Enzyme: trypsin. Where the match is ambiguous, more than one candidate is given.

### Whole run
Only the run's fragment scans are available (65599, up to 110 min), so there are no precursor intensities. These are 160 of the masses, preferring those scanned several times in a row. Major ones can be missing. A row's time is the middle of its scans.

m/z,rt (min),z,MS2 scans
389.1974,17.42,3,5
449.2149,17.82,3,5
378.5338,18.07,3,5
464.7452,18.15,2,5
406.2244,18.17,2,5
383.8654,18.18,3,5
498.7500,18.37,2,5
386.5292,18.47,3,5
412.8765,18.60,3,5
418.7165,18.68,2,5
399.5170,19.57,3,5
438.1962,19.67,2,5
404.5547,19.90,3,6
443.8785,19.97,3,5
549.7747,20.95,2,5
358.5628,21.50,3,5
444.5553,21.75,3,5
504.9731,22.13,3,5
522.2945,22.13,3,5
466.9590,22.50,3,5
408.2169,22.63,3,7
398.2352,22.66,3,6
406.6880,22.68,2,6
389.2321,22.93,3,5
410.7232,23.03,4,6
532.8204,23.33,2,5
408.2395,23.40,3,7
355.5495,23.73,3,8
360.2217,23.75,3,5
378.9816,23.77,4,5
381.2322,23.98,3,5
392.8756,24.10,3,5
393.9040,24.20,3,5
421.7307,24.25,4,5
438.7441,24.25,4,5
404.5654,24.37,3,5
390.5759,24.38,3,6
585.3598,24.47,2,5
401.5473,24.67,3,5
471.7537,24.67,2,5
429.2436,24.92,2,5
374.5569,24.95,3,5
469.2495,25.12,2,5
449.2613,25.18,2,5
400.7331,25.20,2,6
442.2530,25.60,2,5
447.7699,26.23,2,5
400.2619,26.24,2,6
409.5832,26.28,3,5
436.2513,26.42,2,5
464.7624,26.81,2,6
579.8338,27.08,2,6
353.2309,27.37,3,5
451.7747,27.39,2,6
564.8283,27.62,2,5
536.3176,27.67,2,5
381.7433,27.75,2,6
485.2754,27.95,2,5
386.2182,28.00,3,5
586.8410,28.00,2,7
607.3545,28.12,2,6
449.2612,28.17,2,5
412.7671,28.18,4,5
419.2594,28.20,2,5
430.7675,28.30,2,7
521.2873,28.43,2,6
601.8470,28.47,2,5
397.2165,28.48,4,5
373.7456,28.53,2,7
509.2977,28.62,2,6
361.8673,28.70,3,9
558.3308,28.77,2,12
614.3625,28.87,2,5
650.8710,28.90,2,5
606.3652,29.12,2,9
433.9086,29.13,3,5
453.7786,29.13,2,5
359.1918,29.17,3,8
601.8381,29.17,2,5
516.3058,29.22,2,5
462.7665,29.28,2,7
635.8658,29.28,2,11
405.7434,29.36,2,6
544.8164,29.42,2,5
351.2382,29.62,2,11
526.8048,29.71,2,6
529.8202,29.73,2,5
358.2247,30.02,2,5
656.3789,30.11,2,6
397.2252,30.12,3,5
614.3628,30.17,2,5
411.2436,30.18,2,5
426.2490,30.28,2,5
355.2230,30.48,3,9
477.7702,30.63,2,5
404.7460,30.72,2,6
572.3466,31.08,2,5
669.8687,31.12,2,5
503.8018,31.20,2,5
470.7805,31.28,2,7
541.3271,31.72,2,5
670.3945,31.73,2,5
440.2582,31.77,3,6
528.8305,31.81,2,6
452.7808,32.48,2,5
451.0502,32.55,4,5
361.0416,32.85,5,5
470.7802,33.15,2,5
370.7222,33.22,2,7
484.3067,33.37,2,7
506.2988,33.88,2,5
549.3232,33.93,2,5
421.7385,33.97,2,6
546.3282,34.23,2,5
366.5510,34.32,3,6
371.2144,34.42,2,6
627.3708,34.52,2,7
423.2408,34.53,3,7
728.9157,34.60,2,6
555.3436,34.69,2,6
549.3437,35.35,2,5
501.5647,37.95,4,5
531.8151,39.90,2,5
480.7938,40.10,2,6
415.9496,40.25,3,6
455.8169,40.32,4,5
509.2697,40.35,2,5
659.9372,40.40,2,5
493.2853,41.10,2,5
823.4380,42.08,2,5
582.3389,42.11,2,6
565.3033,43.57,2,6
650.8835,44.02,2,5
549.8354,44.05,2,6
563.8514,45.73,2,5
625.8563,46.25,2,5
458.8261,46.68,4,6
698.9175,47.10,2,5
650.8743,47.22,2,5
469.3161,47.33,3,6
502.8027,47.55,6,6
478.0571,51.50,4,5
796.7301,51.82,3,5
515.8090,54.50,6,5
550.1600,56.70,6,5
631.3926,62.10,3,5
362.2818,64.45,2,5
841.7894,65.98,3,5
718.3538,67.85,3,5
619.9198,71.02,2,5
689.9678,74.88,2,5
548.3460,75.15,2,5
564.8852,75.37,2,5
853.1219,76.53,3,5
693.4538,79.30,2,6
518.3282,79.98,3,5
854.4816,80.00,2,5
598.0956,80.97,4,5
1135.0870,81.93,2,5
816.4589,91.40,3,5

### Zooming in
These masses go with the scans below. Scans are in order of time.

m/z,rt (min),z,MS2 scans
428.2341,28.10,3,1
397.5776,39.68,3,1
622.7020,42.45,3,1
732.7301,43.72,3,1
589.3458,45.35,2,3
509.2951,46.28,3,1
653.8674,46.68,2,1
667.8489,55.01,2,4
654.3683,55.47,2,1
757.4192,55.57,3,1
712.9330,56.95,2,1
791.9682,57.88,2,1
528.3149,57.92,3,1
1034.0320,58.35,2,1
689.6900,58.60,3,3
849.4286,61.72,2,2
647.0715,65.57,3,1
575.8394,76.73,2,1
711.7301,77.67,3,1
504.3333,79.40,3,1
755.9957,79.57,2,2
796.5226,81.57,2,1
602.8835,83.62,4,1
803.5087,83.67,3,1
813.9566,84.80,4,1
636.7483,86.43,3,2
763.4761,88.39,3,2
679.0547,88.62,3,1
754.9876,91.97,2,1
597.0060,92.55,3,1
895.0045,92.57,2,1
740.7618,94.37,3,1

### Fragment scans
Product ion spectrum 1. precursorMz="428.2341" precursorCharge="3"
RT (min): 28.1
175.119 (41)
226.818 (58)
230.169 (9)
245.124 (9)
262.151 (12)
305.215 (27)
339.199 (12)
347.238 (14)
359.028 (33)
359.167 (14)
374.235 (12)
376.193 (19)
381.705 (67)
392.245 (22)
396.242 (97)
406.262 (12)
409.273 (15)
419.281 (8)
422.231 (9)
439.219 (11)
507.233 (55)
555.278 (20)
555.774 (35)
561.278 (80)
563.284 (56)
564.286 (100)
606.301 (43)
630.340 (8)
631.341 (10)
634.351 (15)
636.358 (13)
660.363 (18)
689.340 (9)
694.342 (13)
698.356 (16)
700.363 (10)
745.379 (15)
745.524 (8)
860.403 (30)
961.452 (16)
Proposed peptides:
* [TMTpro]-TDRVMNSR - 0.99
Annotated peaks:
  175.119 y1
  262.151 y2
  376.193 y3
  507.233 y4
  606.301 y5
  381.705 y6²⁺
  439.219 y7²⁺
  406.262 b1
  339.199 b3²⁺
  245.124 y2-NH3
  359.167 y3-NH3
  745.379 y6-NH3
  860.403 y7-NH3
  660.363 b3-NH3
  422.231 prec-H2O³⁺
  305.215 whole tag

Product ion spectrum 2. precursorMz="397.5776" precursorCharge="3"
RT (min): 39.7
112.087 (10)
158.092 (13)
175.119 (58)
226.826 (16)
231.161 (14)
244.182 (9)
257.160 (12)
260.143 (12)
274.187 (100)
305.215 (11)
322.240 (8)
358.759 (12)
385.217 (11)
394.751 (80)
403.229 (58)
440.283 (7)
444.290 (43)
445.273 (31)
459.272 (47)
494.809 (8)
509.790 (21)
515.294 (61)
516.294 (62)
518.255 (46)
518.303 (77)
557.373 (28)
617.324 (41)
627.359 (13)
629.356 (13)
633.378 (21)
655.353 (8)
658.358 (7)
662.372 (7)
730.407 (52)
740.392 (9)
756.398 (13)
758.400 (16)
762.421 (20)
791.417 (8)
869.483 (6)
Proposed peptides:
* [TMTpro]-RIVDEVR - 0.99
Annotated peaks:
  175.119 y1
  274.187 y2
  403.229 y3
  518.255 y4
  617.324 y5
  730.407 y6
  231.161 b1²⁺
  394.751 b4²⁺
  459.272 b5²⁺
  158.092 y1-NH3
  257.160 y2-NH3
  385.217 y3-H2O
  557.373 b2-NH3
  112.087 immonium R-NH3
  305.215 whole tag

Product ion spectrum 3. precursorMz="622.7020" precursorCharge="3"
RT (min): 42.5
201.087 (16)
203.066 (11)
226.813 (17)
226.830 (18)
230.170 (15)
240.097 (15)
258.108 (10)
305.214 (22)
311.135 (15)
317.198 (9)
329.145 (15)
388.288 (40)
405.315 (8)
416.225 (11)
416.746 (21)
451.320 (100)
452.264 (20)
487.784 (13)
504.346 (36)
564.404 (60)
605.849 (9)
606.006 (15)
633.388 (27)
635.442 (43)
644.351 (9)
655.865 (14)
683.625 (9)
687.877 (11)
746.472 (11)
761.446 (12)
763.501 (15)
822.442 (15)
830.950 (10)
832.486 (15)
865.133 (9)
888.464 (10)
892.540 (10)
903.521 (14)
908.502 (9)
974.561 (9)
Proposed peptides:
* K[TMTpro]AEQAAAEQALK[TMTpro] - 0.98
Annotated peaks:
  451.320 y1
  564.404 y2
  635.442 y3
  763.501 y4
  892.540 y5
  504.346 b2
  633.388 b3
  317.198 b3²⁺
  761.446 b4
  832.486 b5
  416.746 b5²⁺
  903.521 b6
  452.264 b6²⁺
  974.561 b7
  487.784 b7²⁺
  746.472 y4-NH3
  405.315 a1
  201.087 internal AE
  240.097 internal EQ-H2O
  258.108 internal EQ
  311.135 internal AEQ-H2O
  329.145 internal AEQ
  305.214 whole tag

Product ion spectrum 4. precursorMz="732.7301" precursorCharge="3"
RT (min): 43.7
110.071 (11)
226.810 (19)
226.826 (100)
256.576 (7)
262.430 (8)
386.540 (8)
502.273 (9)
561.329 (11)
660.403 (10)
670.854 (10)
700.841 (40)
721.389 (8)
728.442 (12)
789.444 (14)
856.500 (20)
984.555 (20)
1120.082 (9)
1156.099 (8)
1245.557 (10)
Proposed peptides:
* [TMTpro]-GQAVEQGTHQQLLAAQGR - 0.90
Annotated peaks:
  502.273 y5
  728.442 y7
  856.500 y8
  984.555 y9
  561.329 b3
  660.403 b4
  789.444 b5
  670.854 b10²⁺
  110.071 immonium H

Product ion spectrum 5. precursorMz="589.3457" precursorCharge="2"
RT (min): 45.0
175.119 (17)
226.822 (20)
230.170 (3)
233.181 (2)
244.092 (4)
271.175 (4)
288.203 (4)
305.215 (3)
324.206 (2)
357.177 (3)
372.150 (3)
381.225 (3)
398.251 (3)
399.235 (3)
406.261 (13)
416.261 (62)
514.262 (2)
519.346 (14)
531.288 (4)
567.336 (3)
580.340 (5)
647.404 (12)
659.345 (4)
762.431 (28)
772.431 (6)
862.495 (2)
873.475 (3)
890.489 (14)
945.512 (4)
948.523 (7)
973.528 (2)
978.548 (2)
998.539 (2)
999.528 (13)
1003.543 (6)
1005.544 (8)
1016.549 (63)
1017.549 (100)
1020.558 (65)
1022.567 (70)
Proposed peptides:
* [TMTpro]-TIQDQLR - 0.99
Annotated peaks:
  175.119 y1
  288.203 y2
  416.261 y3
  531.288 y4
  659.345 y5
  772.431 y6
  406.261 b1
  519.346 b2
  647.404 b3
  762.431 b4
  890.489 b5
  271.175 y2-NH3
  398.251 y3-H2O
  399.235 y3-NH3
  514.262 y4-NH3
  862.495 a5
  580.340 prec-H2O²⁺
  357.177 internal IQD
  372.150 internal QDQ
  305.215 whole tag

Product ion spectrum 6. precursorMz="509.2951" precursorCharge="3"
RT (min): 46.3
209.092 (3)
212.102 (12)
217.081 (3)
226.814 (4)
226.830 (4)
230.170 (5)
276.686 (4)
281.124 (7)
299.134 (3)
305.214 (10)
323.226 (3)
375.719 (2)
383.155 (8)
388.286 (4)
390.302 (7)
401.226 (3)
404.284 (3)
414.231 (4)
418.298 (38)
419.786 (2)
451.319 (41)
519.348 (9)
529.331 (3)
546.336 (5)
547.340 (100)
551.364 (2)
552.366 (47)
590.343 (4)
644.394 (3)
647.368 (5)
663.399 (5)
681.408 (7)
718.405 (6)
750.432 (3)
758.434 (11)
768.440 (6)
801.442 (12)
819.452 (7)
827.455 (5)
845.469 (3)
Proposed peptides:
* [TMTpro]-LEPNSETK[TMTpro] - 0.99
Annotated peaks:
  451.319 y1
  552.366 y2
  276.686 y2²⁺
  681.408 y3
  768.440 y4
  418.298 b1
  547.340 b2
  644.394 b3
  758.434 b4
  845.469 b5
  663.399 y3-H2O
  750.432 y4-H2O
  375.719 y4-H2O²⁺
  529.331 b2-H2O
  827.455 b5-H2O
  390.302 a1
  519.348 a2
  212.102 internal PN
  217.081 internal SE
  281.124 internal PNS-H2O
  299.134 internal PNS
  305.214 whole tag

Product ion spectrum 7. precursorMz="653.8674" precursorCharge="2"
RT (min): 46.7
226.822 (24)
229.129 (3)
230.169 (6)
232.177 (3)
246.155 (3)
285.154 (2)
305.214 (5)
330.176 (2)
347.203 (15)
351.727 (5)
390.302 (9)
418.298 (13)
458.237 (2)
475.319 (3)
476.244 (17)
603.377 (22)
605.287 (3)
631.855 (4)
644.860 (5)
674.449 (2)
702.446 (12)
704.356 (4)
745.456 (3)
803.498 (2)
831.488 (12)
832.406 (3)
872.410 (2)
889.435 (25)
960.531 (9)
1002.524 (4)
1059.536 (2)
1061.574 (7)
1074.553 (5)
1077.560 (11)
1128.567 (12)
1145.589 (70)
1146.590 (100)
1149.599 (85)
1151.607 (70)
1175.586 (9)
Proposed peptides:
* [TMTpro]-LGQVEETAR - 0.99
Annotated peaks:
  246.155 y2
  347.203 y3
  476.244 y4
  605.287 y5
  704.356 y6
  832.406 y7
  889.435 y8
  418.298 b1
  475.319 b2
  603.377 b3
  702.446 b4
  831.488 b5
  960.531 b6
  1061.574 b7
  229.129 y2-NH3
  330.176 y3-NH3
  458.237 y4-H2O
  872.410 y8-NH3
  390.302 a1
  674.449 a4
  644.860 prec-H2O²⁺
  285.154 internal GQV
  305.214 whole tag

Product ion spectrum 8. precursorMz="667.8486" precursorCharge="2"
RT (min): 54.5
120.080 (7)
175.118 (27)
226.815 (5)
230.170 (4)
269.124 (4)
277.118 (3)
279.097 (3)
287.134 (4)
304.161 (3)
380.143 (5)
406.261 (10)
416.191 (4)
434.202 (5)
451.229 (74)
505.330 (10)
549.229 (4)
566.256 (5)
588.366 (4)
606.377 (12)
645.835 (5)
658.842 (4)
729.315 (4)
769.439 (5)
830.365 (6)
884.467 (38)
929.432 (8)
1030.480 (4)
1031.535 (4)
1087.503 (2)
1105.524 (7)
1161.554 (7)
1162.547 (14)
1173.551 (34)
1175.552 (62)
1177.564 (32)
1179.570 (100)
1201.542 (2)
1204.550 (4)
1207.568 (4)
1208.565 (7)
Proposed peptides:
* [TMTpro]-TVTYDFER - 0.99
Annotated peaks:
  175.118 y1
  304.161 y2
  451.229 y3
  566.256 y4
  729.315 y5
  830.365 y6
  929.432 y7
  406.261 b1
  505.330 b2
  606.377 b3
  769.439 b4
  884.467 b5
  1031.535 b6
  287.134 y2-NH3
  434.202 y3-NH3
  549.229 y4-NH3
  588.366 b3-H2O
  658.842 prec-H2O²⁺
  277.118 internal FE
  279.097 internal YD
  380.143 internal TYD
  120.080 immonium F

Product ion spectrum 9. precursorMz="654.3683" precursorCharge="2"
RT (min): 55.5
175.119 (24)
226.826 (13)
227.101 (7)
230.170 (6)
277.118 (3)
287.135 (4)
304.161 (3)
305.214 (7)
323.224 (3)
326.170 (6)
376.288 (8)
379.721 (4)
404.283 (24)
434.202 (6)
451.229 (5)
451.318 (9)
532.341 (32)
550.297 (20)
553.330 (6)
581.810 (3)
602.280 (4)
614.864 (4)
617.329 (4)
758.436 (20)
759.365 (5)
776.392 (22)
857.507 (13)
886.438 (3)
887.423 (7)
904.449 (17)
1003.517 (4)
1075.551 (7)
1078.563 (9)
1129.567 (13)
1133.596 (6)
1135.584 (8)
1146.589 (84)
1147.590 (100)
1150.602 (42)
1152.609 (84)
Proposed peptides:
* [TMTpro]-VQPEVFER - 0.99
Annotated peaks:
  175.119 y1
  304.161 y2
  451.229 y3
  550.297 y4
  776.392 y6
  904.449 y7
  404.283 b1
  532.341 b2
  758.436 b4
  857.507 b5
  287.135 y2-NH3
  434.202 y3-NH3
  759.365 y6-NH3
  886.438 y7-H2O
  887.423 y7-NH3
  376.288 a1
  326.170 internal PEV
  602.280 internal PEVFE
  305.214 whole tag

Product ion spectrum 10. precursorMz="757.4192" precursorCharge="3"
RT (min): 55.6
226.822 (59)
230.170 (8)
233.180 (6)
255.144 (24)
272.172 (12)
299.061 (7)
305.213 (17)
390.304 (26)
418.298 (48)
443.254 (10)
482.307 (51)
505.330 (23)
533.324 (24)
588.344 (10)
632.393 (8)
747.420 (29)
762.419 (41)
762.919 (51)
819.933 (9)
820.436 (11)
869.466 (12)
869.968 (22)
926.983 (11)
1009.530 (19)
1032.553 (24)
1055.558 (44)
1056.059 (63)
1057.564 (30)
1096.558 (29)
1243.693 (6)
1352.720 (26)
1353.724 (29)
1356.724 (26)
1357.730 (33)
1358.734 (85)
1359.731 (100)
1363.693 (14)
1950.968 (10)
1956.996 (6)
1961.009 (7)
Proposed peptides:
* [TMTpro]-IDVN[Deamidated]GTSK[TMTpro]EEVASGVR - 0.75
Annotated peaks:
  588.344 y6
  762.419 y12²⁺
  819.933 y13²⁺
  869.466 y14²⁺
  926.983 y15²⁺
  418.298 b1
  533.324 b2
  632.393 b3
  747.420 b4
  390.304 a1
  505.330 a2
  305.213 whole tag
  762.919 y12²⁺ M+1
  820.436 y13²⁺ M+1
  869.968 y14²⁺ M+1

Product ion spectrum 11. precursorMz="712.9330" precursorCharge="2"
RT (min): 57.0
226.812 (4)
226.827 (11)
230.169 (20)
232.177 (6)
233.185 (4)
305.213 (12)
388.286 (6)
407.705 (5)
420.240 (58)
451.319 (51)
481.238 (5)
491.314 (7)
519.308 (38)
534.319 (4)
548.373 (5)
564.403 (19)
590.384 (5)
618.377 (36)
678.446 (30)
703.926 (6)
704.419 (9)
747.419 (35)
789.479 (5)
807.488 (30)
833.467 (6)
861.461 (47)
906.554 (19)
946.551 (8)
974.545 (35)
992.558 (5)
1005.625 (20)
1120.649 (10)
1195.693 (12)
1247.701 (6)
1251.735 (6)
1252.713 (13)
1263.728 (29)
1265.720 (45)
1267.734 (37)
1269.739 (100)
Proposed peptides:
* [TMTpro]-DVVENIK[TMTpro] - 0.99
Annotated peaks:
  451.319 y1
  564.403 y2
  678.446 y3
  807.488 y4
  906.554 y5
  1005.625 y6
  420.240 b1
  519.308 b2
  618.377 b3
  747.419 b4
  861.461 b5
  974.545 b6
  789.479 y4-H2O
  491.314 a2
  590.384 a3
  833.467 a5
  946.551 a6
  703.926 prec-H2O²⁺
  704.419 prec-NH3²⁺
  305.213 whole tag

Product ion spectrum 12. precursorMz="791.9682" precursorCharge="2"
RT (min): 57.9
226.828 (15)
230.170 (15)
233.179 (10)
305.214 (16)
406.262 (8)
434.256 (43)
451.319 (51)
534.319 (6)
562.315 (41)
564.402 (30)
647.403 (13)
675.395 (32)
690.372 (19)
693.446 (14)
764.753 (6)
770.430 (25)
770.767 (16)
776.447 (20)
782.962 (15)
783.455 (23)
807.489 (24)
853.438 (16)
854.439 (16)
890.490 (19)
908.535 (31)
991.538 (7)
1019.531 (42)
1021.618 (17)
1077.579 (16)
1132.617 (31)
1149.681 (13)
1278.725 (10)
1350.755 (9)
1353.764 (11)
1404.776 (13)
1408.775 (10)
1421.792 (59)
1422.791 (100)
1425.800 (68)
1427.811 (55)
Proposed peptides:
* [TMTpro]-EQLTNELK[TMTpro] - 0.99
Annotated peaks:
  451.319 y1
  564.402 y2
  693.446 y3
  807.489 y4
  908.535 y5
  1021.618 y6
  1149.681 y7
  434.256 b1
  562.315 b2
  675.395 b3
  776.447 b4
  890.490 b5
  1019.531 b6
  1132.617 b7
  406.262 a1
  534.319 a2
  647.403 a3
  991.538 a6
  782.962 prec-H2O²⁺
  783.455 prec-NH3²⁺
  305.214 whole tag

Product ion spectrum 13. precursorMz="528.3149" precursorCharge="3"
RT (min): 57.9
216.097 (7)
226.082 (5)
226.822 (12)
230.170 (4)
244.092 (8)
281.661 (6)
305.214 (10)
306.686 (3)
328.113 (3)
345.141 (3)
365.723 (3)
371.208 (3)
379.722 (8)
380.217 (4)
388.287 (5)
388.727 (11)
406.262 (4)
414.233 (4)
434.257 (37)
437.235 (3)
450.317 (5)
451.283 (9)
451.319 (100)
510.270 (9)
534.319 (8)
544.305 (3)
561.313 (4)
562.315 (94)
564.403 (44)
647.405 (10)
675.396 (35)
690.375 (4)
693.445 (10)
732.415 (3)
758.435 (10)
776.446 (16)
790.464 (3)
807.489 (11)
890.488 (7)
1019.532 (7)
The same neutral mass as scan 12, in a different charge state and at about the same time. Shared peaks include that scan's b3, b4, b5, b6, y1, y2, y3 and y4.
Proposed peptides:
* [TMTpro]-EQLTNELK[TMTpro] - 0.99
Annotated peaks:
  451.319 y1
  564.403 y2
  693.445 y3
  807.489 y4
  434.257 b1
  562.315 b2
  675.396 b3
  776.446 b4
  890.488 b5
  1019.532 b6
  790.464 y4-NH3
  544.305 b2-H2O
  758.435 b4-H2O
  406.262 a1
  534.319 a2
  647.405 a3
  216.097 internal TN
  226.082 internal NE-H2O
  244.092 internal NE
  345.141 internal TNE
  305.214 whole tag

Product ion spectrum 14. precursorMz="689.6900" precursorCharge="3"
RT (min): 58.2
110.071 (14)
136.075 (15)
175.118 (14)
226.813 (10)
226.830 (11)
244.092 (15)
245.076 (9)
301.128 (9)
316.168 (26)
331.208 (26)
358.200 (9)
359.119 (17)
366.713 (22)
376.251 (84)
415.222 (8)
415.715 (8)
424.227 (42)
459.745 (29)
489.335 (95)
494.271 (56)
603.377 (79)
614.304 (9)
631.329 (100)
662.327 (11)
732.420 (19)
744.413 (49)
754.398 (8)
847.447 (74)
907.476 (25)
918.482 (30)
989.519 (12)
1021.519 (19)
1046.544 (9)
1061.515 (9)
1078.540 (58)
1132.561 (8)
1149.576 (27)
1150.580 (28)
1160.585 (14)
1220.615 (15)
Proposed peptides:
* [TMTpro]-AINEDAAGNYIHYGVR - 0.99
Annotated peaks:
  175.118 y1
  331.208 y3
  494.271 y4
  631.329 y5
  316.168 y5²⁺
  744.413 y6
  907.476 y7
  1021.519 y8
  1078.540 y9
  1149.576 y10
  1220.615 y11
  376.251 b1
  489.335 b2
  603.377 b3
  732.420 b4
  847.447 b5
  918.482 b6
  989.519 b7
  1046.544 b8
  1160.585 b9
  614.304 y5-NH3
  1061.515 y9-NH3
  1132.561 y10-NH3
  244.092 internal NE
  245.076 internal ED
  301.128 internal HY
  359.119 internal NED
  110.071 immonium H
  136.075 immonium Y
  1150.580 y10 M+1

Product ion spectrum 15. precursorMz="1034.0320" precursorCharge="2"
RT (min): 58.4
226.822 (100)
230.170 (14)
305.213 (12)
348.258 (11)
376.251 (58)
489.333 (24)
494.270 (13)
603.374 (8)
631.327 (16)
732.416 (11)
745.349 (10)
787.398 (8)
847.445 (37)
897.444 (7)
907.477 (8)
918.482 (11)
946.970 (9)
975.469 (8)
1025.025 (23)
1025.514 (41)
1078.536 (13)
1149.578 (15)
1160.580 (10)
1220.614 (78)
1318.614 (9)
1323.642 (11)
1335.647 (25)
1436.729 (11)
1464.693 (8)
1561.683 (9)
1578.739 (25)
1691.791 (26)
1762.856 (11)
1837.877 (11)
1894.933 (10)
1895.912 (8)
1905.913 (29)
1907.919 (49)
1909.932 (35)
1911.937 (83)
The same neutral mass as scan 14, in a different charge state and at about the same time. Recurring here: scan 14's b6, b9, y4, y5, y7, y9, y10 and y11.
Proposed peptides:
* [TMTpro]-AINEDAAGNYIHYGVR - 0.99
Annotated peaks:
  494.270 y4
  631.327 y5
  907.477 y7
  1078.536 y9
  1149.578 y10
  1220.614 y11
  1335.647 y12
  1464.693 y13
  1578.739 y14
  1691.791 y15
  376.251 b1
  489.333 b2
  603.374 b3
  732.416 b4
  847.445 b5
  918.482 b6
  1160.580 b9
  1323.642 b10
  1436.729 b11
  787.398 b12²⁺
  897.444 b14²⁺
  946.970 b15²⁺
  1318.614 y12-NH3
  1561.683 y14-NH3
  348.258 a1
  1025.025 prec-H2O²⁺
  1025.514 prec-NH3²⁺
  305.213 whole tag

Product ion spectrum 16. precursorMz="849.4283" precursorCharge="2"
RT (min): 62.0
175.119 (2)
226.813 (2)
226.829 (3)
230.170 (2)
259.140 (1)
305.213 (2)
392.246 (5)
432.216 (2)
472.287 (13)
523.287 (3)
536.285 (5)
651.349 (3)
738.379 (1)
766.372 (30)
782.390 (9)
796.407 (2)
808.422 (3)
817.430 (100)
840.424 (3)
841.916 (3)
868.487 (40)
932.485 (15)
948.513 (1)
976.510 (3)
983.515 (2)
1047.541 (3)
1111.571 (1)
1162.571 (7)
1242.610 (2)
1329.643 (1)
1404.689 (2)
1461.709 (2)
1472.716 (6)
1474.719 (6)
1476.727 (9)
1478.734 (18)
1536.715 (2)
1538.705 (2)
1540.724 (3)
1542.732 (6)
Proposed peptides:
* [TMTpro]-SMQDPIADM[Oxidation]LTR - 0.99
Annotated peaks:
  175.119 y1
  536.285 y4
  932.485 y8
  392.246 b1
  523.287 b2
  651.349 b3
  766.372 b4
  976.510 b6
  1047.541 b7
  1162.571 b8
  259.140 y2-NH3
  472.287 y4-CH4SO
  817.430 y7-H2O
  868.487 y8-CH4SO
  983.515 y9-CH4SO
  1111.571 y10-CH4SO
  1242.610 y11-CH4SO
  1404.689 b10-H2O
  738.379 a4
  948.513 a6
  840.424 prec-H2O²⁺
  305.213 whole tag

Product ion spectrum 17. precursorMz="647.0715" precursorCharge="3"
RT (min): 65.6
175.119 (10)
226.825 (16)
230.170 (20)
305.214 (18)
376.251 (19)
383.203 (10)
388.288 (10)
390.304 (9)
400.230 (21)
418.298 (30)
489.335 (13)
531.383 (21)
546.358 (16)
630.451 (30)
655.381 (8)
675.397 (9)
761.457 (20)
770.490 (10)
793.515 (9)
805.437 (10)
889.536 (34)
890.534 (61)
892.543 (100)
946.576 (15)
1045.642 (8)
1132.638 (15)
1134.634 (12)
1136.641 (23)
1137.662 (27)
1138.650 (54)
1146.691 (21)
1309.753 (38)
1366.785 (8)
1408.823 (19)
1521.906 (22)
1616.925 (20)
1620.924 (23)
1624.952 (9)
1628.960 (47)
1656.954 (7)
Proposed peptides:
* [TMTpro]-ILVYTVNK[TMTpro]PQR - 0.99
Annotated peaks:
  175.119 y1
  400.230 y3
  946.576 y5
  1045.642 y6
  1146.691 y7
  1309.753 y8
  655.381 y8²⁺
  1408.823 y9
  1521.906 y10
  761.457 y10²⁺
  418.298 b1
  531.383 b2
  630.451 b3
  793.515 b4
  770.490 b8²⁺
  383.203 y3-NH3
  390.304 a1
  305.214 whole tag

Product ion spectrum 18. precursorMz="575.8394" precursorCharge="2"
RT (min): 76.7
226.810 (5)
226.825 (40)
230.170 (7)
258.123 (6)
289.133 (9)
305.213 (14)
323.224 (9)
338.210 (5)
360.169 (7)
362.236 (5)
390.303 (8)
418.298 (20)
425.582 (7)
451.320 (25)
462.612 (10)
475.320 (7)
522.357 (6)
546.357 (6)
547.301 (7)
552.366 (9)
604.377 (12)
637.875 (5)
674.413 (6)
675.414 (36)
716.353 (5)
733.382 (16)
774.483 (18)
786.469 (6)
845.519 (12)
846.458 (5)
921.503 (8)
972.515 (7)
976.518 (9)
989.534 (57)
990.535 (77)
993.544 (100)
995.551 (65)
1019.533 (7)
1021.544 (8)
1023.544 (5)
Proposed peptides:
* [TMTpro]-IWAVAMR - 0.85
Annotated peaks:
  547.301 y5
  733.382 y6
  418.298 b1
  604.377 b2
  675.414 b3
  774.483 b4
  845.519 b5
  289.133 y2-NH3
  360.169 y3-NH3
  716.353 y6-NH3
  390.303 a1
  305.213 whole tag

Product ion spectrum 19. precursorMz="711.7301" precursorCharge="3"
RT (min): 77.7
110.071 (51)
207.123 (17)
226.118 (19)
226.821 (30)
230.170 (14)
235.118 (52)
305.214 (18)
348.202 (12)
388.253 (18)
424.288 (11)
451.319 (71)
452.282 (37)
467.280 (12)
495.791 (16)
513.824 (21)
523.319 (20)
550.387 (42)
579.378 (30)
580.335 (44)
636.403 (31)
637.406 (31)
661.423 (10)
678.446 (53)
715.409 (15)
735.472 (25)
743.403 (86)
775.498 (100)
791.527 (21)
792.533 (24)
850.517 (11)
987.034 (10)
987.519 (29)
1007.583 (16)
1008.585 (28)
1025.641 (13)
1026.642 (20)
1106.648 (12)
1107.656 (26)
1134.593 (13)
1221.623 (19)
Proposed peptides:
* [TMTpro]-FQYPFFSHPQVK[TMTpro] - 0.99
Annotated peaks:
  451.319 y1
  550.387 y2
  678.446 y3
  775.498 y4
  388.253 y4²⁺
  452.282 b1
  580.335 b2
  743.403 b3
  987.519 b5
  1134.593 b6
  1221.623 b7
  661.423 y3-NH3
  424.288 a1
  715.409 a3
  207.123 internal HP-CO
  226.118 internal PQ
  235.118 internal HP
  110.071 immonium H
  305.214 whole tag
Another precursor seems to contribute: [TMTpro]-FALVNTGVPHLVQK[TMTpro] [z=3] - b2 523.319, y2 579.378, b3 636.403, b4 735.472, y4 791.527, b7 1007.583, y6 1025.641, b8 1106.648

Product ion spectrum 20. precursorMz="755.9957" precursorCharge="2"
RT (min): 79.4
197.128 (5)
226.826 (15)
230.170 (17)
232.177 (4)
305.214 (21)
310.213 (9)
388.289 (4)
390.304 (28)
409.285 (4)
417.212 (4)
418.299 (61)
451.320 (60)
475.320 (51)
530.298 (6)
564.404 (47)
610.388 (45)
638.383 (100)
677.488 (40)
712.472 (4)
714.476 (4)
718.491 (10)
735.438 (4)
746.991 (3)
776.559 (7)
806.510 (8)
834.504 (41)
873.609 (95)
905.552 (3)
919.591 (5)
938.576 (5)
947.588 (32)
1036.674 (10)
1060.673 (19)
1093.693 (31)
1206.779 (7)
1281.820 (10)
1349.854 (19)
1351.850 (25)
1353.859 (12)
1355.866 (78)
Proposed peptides:
* [TMTpro]-IGYPVIIK[TMTpro] - 0.99
Annotated peaks:
  451.320 y1
  564.404 y2
  677.488 y3
  776.559 y4
  873.609 y5
  1036.674 y6
  1093.693 y7
  418.299 b1
  475.320 b2
  638.383 b3
  735.438 b4
  834.504 b5
  947.588 b6
  1060.673 b7
  390.304 a1
  610.388 a3
  806.510 a5
  919.591 a6
  746.991 prec-H2O²⁺
  197.128 internal PV
  310.213 internal PVI
  417.212 internal GYPV
  305.214 whole tag

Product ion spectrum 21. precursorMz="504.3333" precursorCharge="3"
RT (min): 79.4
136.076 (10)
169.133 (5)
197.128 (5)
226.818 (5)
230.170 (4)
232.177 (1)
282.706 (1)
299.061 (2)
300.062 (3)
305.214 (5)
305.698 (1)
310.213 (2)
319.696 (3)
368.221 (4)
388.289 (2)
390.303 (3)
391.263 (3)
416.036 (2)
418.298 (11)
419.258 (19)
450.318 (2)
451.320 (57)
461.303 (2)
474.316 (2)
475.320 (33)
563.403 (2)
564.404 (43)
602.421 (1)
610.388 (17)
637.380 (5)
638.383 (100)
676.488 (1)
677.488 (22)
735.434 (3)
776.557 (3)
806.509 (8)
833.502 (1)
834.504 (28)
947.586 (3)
Same neutral mass as scan 20, at another charge and at about the same time. Recurring here: that scan's b3, b4, b5, b6, y1, y2, y3 and y4.
Proposed peptides:
* [TMTpro]-IGYPVIIK[TMTpro] - 0.99
Annotated peaks:
  451.320 y1
  564.404 y2
  282.706 y2²⁺
  677.488 y3
  776.557 y4
  418.298 b1
  475.320 b2
  638.383 b3
  735.434 b4
  834.504 b5
  947.586 b6
  390.303 a1
  610.388 a3
  806.509 a5
  169.133 internal PV-CO
  197.128 internal PV
  310.213 internal PVI
  136.076 immonium Y
  305.214 whole tag

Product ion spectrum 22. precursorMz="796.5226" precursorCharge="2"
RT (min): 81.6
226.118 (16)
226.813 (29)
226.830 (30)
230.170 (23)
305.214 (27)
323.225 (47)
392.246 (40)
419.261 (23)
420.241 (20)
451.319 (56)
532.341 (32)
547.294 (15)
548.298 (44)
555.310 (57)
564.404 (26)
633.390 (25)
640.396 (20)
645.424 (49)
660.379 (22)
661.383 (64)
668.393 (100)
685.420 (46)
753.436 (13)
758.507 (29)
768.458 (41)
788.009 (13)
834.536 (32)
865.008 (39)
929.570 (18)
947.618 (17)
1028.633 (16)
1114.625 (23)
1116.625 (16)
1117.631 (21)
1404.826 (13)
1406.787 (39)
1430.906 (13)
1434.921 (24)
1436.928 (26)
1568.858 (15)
Proposed peptides:
* [TMTpro]-NLLIGNVIK[TMTpro] - 0.99
Annotated peaks:
  451.319 y1
  564.404 y2
  834.536 y5
  947.618 y6
  419.261 b1
  532.341 b2
  645.424 b3
  758.507 b4
  929.570 b6
  1028.633 b7
  788.009 prec-NH3²⁺
  305.214 whole tag

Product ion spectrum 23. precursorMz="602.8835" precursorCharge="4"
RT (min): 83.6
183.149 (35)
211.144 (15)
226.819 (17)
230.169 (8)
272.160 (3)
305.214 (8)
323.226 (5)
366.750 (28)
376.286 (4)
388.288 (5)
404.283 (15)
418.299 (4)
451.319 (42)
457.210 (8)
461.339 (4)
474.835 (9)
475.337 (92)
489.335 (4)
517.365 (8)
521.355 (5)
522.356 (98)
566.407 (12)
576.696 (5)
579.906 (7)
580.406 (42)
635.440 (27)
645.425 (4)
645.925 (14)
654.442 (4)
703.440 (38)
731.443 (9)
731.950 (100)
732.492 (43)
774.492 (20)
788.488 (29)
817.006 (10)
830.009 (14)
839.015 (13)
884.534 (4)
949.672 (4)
Proposed peptides:
* [TMTpro]-VIK[TMTpro]PIMDGLTPIAK[TMTpro] - 0.99
Annotated peaks:
  451.319 y1
  522.356 y2
  635.440 y3
  732.492 y4
  366.750 y4²⁺
  404.283 b1
  517.365 b2
  949.672 b3
  475.337 b3²⁺
  580.406 b5²⁺
  645.925 b6²⁺
  703.440 b7²⁺
  731.950 b8²⁺
  788.488 b9²⁺
  839.015 b10²⁺
  830.009 b10-H2O²⁺
  376.286 a1
  183.149 internal PI-CO
  211.144 internal PI
  272.160 internal GLT
  457.210 internal PIMD
  305.214 whole tag

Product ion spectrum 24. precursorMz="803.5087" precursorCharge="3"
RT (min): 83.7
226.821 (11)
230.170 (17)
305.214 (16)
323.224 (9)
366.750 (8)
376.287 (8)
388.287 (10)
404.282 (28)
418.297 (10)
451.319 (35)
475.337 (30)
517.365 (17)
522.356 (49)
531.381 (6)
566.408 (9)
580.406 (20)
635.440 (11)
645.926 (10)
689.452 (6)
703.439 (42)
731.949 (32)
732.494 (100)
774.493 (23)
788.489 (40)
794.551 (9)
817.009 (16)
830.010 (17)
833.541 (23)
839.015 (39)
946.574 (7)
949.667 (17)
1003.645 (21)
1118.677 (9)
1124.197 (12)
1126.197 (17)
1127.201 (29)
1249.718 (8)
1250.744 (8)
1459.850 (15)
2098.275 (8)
Same neutral mass as scan 23, at another charge and at about the same time. Shared peaks include that scan's b8²⁺, b9²⁺, b10²⁺, y1, y2, y3, y4 and y4²⁺.
Proposed peptides:
* [TMTpro]-VIK[TMTpro]PIMDGLTPIAK[TMTpro] - 0.99
Annotated peaks:
  451.319 y1
  522.356 y2
  635.440 y3
  732.494 y4
  366.750 y4²⁺
  833.541 y5
  1003.645 y7
  1118.677 y8
  1249.718 y9
  1459.850 y11
  946.574 y12²⁺
  404.282 b1
  517.365 b2
  949.667 b3
  475.337 b3²⁺
  580.406 b5²⁺
  645.926 b6²⁺
  703.439 b7²⁺
  731.949 b8²⁺
  788.489 b9²⁺
  839.015 b10²⁺
  830.010 b10-H2O²⁺
  376.287 a1
  305.214 whole tag

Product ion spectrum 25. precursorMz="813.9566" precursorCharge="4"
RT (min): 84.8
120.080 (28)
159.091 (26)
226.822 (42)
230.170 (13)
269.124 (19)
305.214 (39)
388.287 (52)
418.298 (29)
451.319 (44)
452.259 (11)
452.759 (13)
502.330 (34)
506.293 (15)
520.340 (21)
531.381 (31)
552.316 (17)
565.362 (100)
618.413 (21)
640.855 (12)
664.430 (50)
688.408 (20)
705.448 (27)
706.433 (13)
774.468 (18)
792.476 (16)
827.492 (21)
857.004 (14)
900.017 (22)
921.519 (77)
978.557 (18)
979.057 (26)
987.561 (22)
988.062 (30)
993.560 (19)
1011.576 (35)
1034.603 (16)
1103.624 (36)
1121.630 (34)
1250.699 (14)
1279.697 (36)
Proposed peptides:
* [TMTpro]-LLSSSELSFWSK[TMTpro]PGNPSYVNK[TMTpro] - 0.99
Annotated peaks:
  451.319 y1
  565.362 y2
  664.430 y3
  827.492 y4
  1011.576 y6
  506.293 y6²⁺
  1279.697 y9
  900.017 y11²⁺
  418.298 b1
  531.381 b2
  618.413 b3
  705.448 b4
  792.476 b5
  921.519 b6
  1034.603 b7
  1121.630 b8
  987.561 b12²⁺
  993.560 y6-H2O
  774.468 b5-H2O
  1103.624 b8-H2O
  1250.699 b9-H2O
  978.557 b12-H2O²⁺
  269.124 internal PGN
  502.330 internal SK[TMTpro]-H2O
  520.340 internal SK[TMTpro]
  120.080 immonium F
  159.091 immonium W
  305.214 whole tag
  979.057 b12-H2O²⁺ M+1
  988.062 b12²⁺ M+1

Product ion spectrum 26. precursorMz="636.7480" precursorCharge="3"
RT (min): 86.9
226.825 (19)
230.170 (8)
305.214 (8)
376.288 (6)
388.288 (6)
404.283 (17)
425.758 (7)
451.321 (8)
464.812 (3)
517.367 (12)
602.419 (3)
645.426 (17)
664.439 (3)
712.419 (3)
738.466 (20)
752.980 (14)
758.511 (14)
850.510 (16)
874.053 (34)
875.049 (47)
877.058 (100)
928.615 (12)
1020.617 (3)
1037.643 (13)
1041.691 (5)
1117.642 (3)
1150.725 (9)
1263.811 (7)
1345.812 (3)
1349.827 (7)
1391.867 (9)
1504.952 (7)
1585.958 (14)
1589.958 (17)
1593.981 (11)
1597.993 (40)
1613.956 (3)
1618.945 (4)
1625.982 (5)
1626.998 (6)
Proposed peptides:
* [TMTpro]-VLQLLGLPYRK[TMTpro] - 0.99
Annotated peaks:
  451.321 y1
  1037.643 y6
  1150.725 y7
  1263.811 y8
  1391.867 y9
  1504.952 y10
  752.980 y10²⁺
  404.283 b1
  517.367 b2
  645.426 b3
  758.511 b4
  928.615 b6
  1041.691 b7
  850.510 y4-NH3
  425.758 y4-NH3²⁺
  1020.617 y6-NH3
  376.288 a1
  305.214 whole tag

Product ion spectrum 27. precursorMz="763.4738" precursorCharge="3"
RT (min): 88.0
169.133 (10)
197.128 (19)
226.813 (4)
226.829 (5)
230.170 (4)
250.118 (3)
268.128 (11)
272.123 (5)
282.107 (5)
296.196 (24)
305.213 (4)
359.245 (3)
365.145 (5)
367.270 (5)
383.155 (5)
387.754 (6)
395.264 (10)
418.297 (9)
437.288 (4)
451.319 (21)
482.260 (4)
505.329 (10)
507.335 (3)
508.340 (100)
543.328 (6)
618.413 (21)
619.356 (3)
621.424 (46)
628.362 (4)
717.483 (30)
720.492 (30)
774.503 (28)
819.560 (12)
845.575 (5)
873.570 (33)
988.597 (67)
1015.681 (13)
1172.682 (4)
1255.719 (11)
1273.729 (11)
Proposed peptides:
* [TMTpro]-LSLVGVDPSTPVVVLGK[TMTpro] - 0.99
Annotated peaks:
  451.319 y1
  508.340 y2
  621.424 y3
  720.492 y4
  819.560 y5
  1015.681 y7
  418.297 b1
  505.329 b2
  618.413 b3
  717.483 b4
  774.503 b5
  873.570 b6
  988.597 b7
  1172.682 b9
  1273.729 b10
  1255.719 b10-H2O
  845.575 a6
  169.133 internal PV-CO
  197.128 internal PV
  272.123 internal GVD
  296.196 internal PVV
  395.264 internal PVVV
  482.260 internal PSTPV
  305.213 whole tag

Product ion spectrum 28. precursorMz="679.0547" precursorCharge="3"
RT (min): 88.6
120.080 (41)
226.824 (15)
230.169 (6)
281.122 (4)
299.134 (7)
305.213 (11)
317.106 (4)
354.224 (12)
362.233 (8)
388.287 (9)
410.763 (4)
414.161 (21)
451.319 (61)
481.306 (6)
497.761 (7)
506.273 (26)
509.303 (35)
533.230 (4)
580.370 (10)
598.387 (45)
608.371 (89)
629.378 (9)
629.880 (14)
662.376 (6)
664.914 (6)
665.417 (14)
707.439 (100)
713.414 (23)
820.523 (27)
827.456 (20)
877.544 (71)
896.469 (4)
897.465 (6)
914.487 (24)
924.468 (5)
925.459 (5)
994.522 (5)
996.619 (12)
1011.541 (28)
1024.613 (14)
Proposed peptides:
* [TMTpro]-GFVVLGFPSNDFK[TMTpro] - 0.99
Annotated peaks:
  451.319 y1
  598.387 y2
  713.414 y3
  827.456 y4
  914.487 y5
  1011.541 y6
  506.273 y6²⁺
  362.233 b1
  509.303 b2
  608.371 b3
  707.439 b4
  820.523 b5
  877.544 b6
  1024.613 b7
  897.465 y5-NH3
  994.522 y6-NH3
  497.761 y6-NH3²⁺
  481.306 a2
  580.370 a3
  996.619 a7
  281.122 internal PSN-H2O
  299.134 internal PSN
  317.106 internal SND
  414.161 internal PSND
  120.080 immonium F
  305.213 whole tag

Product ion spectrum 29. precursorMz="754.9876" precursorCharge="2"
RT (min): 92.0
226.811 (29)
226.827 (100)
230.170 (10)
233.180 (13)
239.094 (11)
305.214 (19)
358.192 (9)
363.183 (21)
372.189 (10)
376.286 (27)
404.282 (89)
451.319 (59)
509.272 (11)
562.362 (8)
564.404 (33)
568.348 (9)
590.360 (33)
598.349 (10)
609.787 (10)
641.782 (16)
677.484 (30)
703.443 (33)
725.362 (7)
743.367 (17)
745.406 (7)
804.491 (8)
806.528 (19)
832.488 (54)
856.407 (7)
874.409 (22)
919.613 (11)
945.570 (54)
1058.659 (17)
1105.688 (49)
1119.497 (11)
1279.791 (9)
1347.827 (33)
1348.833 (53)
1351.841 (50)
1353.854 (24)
Proposed peptides:
* [TMTpro]-VWLELLK[TMTpro] - 0.99
Annotated peaks:
  451.319 y1
  564.404 y2
  677.484 y3
  806.528 y4
  919.613 y5
  1105.688 y6
  404.282 b1
  590.360 b2
  703.443 b3
  832.488 b4
  945.570 b5
  1058.659 b6
  376.286 a1
  562.362 a2
  804.491 a4
  305.214 whole tag

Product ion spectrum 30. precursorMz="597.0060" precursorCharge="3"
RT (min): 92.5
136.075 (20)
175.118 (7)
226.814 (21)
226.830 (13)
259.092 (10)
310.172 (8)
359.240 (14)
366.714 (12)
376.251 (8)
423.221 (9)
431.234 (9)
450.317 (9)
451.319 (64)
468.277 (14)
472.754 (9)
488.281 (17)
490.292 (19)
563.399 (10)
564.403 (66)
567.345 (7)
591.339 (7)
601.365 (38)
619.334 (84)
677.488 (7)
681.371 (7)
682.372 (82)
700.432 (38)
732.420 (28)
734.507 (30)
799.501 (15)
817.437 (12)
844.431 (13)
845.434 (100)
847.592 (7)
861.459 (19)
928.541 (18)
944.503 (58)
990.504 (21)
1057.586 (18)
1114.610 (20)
Proposed peptides:
* [TMTpro]-ANELEEVVLEAIR - 0.99
Annotated peaks:
  175.118 y1
  359.240 y3
  488.281 y4
  601.365 y5
  700.432 y6
  799.501 y7
  928.541 y8
  1057.586 y9
  376.251 b1
  490.292 b2
  619.334 b3
  732.420 b4
  861.459 b5
  990.504 b6
  844.431 b5-NH3

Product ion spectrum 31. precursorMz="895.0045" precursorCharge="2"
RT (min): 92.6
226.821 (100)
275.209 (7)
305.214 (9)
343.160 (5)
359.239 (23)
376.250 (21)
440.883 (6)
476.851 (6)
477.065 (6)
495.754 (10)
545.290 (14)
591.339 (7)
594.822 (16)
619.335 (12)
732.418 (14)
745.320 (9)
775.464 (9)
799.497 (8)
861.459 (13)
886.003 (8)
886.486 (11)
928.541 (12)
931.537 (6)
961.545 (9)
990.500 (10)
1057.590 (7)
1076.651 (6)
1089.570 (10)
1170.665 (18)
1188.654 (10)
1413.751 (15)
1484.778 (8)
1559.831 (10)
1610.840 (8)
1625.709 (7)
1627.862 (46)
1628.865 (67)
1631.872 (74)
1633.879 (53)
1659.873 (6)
The same neutral mass as scan 30, at another charge and at about the same time. The peaks in common include scan 30's b3, b4, b5, b6, y3, y7, y8 and y9.
Proposed peptides:
* [TMTpro]-ANELEEVVLEAIR - 0.99
Annotated peaks:
  359.239 y3
  799.497 y7
  928.541 y8
  1057.590 y9
  1170.665 y10
  1413.751 y12
  376.250 b1
  619.335 b3
  732.418 b4
  861.459 b5
  990.500 b6
  1089.570 b7
  1484.778 b11-NH3
  591.339 a3
  886.003 prec-H2O²⁺
  886.486 prec-NH3²⁺
  305.214 whole tag

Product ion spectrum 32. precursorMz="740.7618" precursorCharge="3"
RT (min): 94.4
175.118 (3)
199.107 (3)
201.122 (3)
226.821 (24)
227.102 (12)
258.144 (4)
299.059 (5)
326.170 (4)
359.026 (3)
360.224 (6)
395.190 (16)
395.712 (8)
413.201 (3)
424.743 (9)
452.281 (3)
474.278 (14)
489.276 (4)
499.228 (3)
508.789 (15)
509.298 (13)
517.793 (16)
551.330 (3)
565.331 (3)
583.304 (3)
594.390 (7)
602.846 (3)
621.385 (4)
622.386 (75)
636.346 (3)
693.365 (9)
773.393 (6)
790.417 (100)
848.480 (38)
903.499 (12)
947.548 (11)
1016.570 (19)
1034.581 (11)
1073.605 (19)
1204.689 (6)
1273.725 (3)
Proposed peptides:
* [TMTpro]-FGLPEVSLGLIPGFGGTVR - 0.99
Annotated peaks:
  175.118 y1
  489.276 y5
  636.346 y6
  693.365 y7
  790.417 y8
  395.712 y8²⁺
  903.499 y9
  1073.605 y11
  1273.725 y13
  452.281 b1
  509.298 b2
  622.386 b3
  848.480 b5
  947.548 b6
  1034.581 b7
  1204.689 b9
  773.393 y8-NH3
  594.390 a3
  199.107 internal PE-CO
  201.122 internal SL
  227.102 internal PE
  258.144 internal SLG
  326.170 internal PEV
  413.201 internal PEVS
  583.304 internal PEVSLG

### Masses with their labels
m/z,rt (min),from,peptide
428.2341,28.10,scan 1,[TMTpro]-TDRVMNSR
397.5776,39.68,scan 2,[TMTpro]-RIVDEVR
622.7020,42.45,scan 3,K[TMTpro]AEQAAAEQALK[TMTpro]
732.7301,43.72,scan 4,[TMTpro]-GQAVEQGTHQQLLAAQGR
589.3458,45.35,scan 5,[TMTpro]-TIQDQLR
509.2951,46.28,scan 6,[TMTpro]-LEPNSETK[TMTpro]
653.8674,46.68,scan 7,[TMTpro]-LGQVEETAR
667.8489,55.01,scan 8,[TMTpro]-TVTYDFER
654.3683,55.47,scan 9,[TMTpro]-VQPEVFER
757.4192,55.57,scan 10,[TMTpro]-IDVN[Deamidated]GTSK[TMTpro]EEVASGVR (uncertain)
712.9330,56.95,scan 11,[TMTpro]-DVVENIK[TMTpro]
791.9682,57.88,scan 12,[TMTpro]-EQLTNELK[TMTpro]
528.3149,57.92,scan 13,[TMTpro]-EQLTNELK[TMTpro]
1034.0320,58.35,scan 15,[TMTpro]-AINEDAAGNYIHYGVR
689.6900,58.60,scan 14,[TMTpro]-AINEDAAGNYIHYGVR
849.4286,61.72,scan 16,[TMTpro]-SMQDPIADM[Oxidation]LTR
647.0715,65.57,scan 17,[TMTpro]-ILVYTVNK[TMTpro]PQR
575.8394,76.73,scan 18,[TMTpro]-IWAVAMR
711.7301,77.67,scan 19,[TMTpro]-FQYPFFSHPQVK[TMTpro]
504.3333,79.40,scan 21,[TMTpro]-IGYPVIIK[TMTpro]
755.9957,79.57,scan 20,[TMTpro]-IGYPVIIK[TMTpro]
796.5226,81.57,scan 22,[TMTpro]-NLLIGNVIK[TMTpro]
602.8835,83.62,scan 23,[TMTpro]-VIK[TMTpro]PIMDGLTPIAK[TMTpro]
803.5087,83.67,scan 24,[TMTpro]-VIK[TMTpro]PIMDGLTPIAK[TMTpro]
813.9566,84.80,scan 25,[TMTpro]-LLSSSELSFWSK[TMTpro]PGNPSYVNK[TMTpro]
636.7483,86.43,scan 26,[TMTpro]-VLQLLGLPYRK[TMTpro]
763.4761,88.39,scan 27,[TMTpro]-LSLVGVDPSTPVVVLGK[TMTpro]
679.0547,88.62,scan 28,[TMTpro]-GFVVLGFPSNDFK[TMTpro]
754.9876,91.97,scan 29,[TMTpro]-VWLELLK[TMTpro]
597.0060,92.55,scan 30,[TMTpro]-ANELEEVVLEAIR
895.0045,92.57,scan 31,[TMTpro]-ANELEEVVLEAIR
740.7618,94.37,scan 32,[TMTpro]-FGLPEVSLGLIPGFGGTVR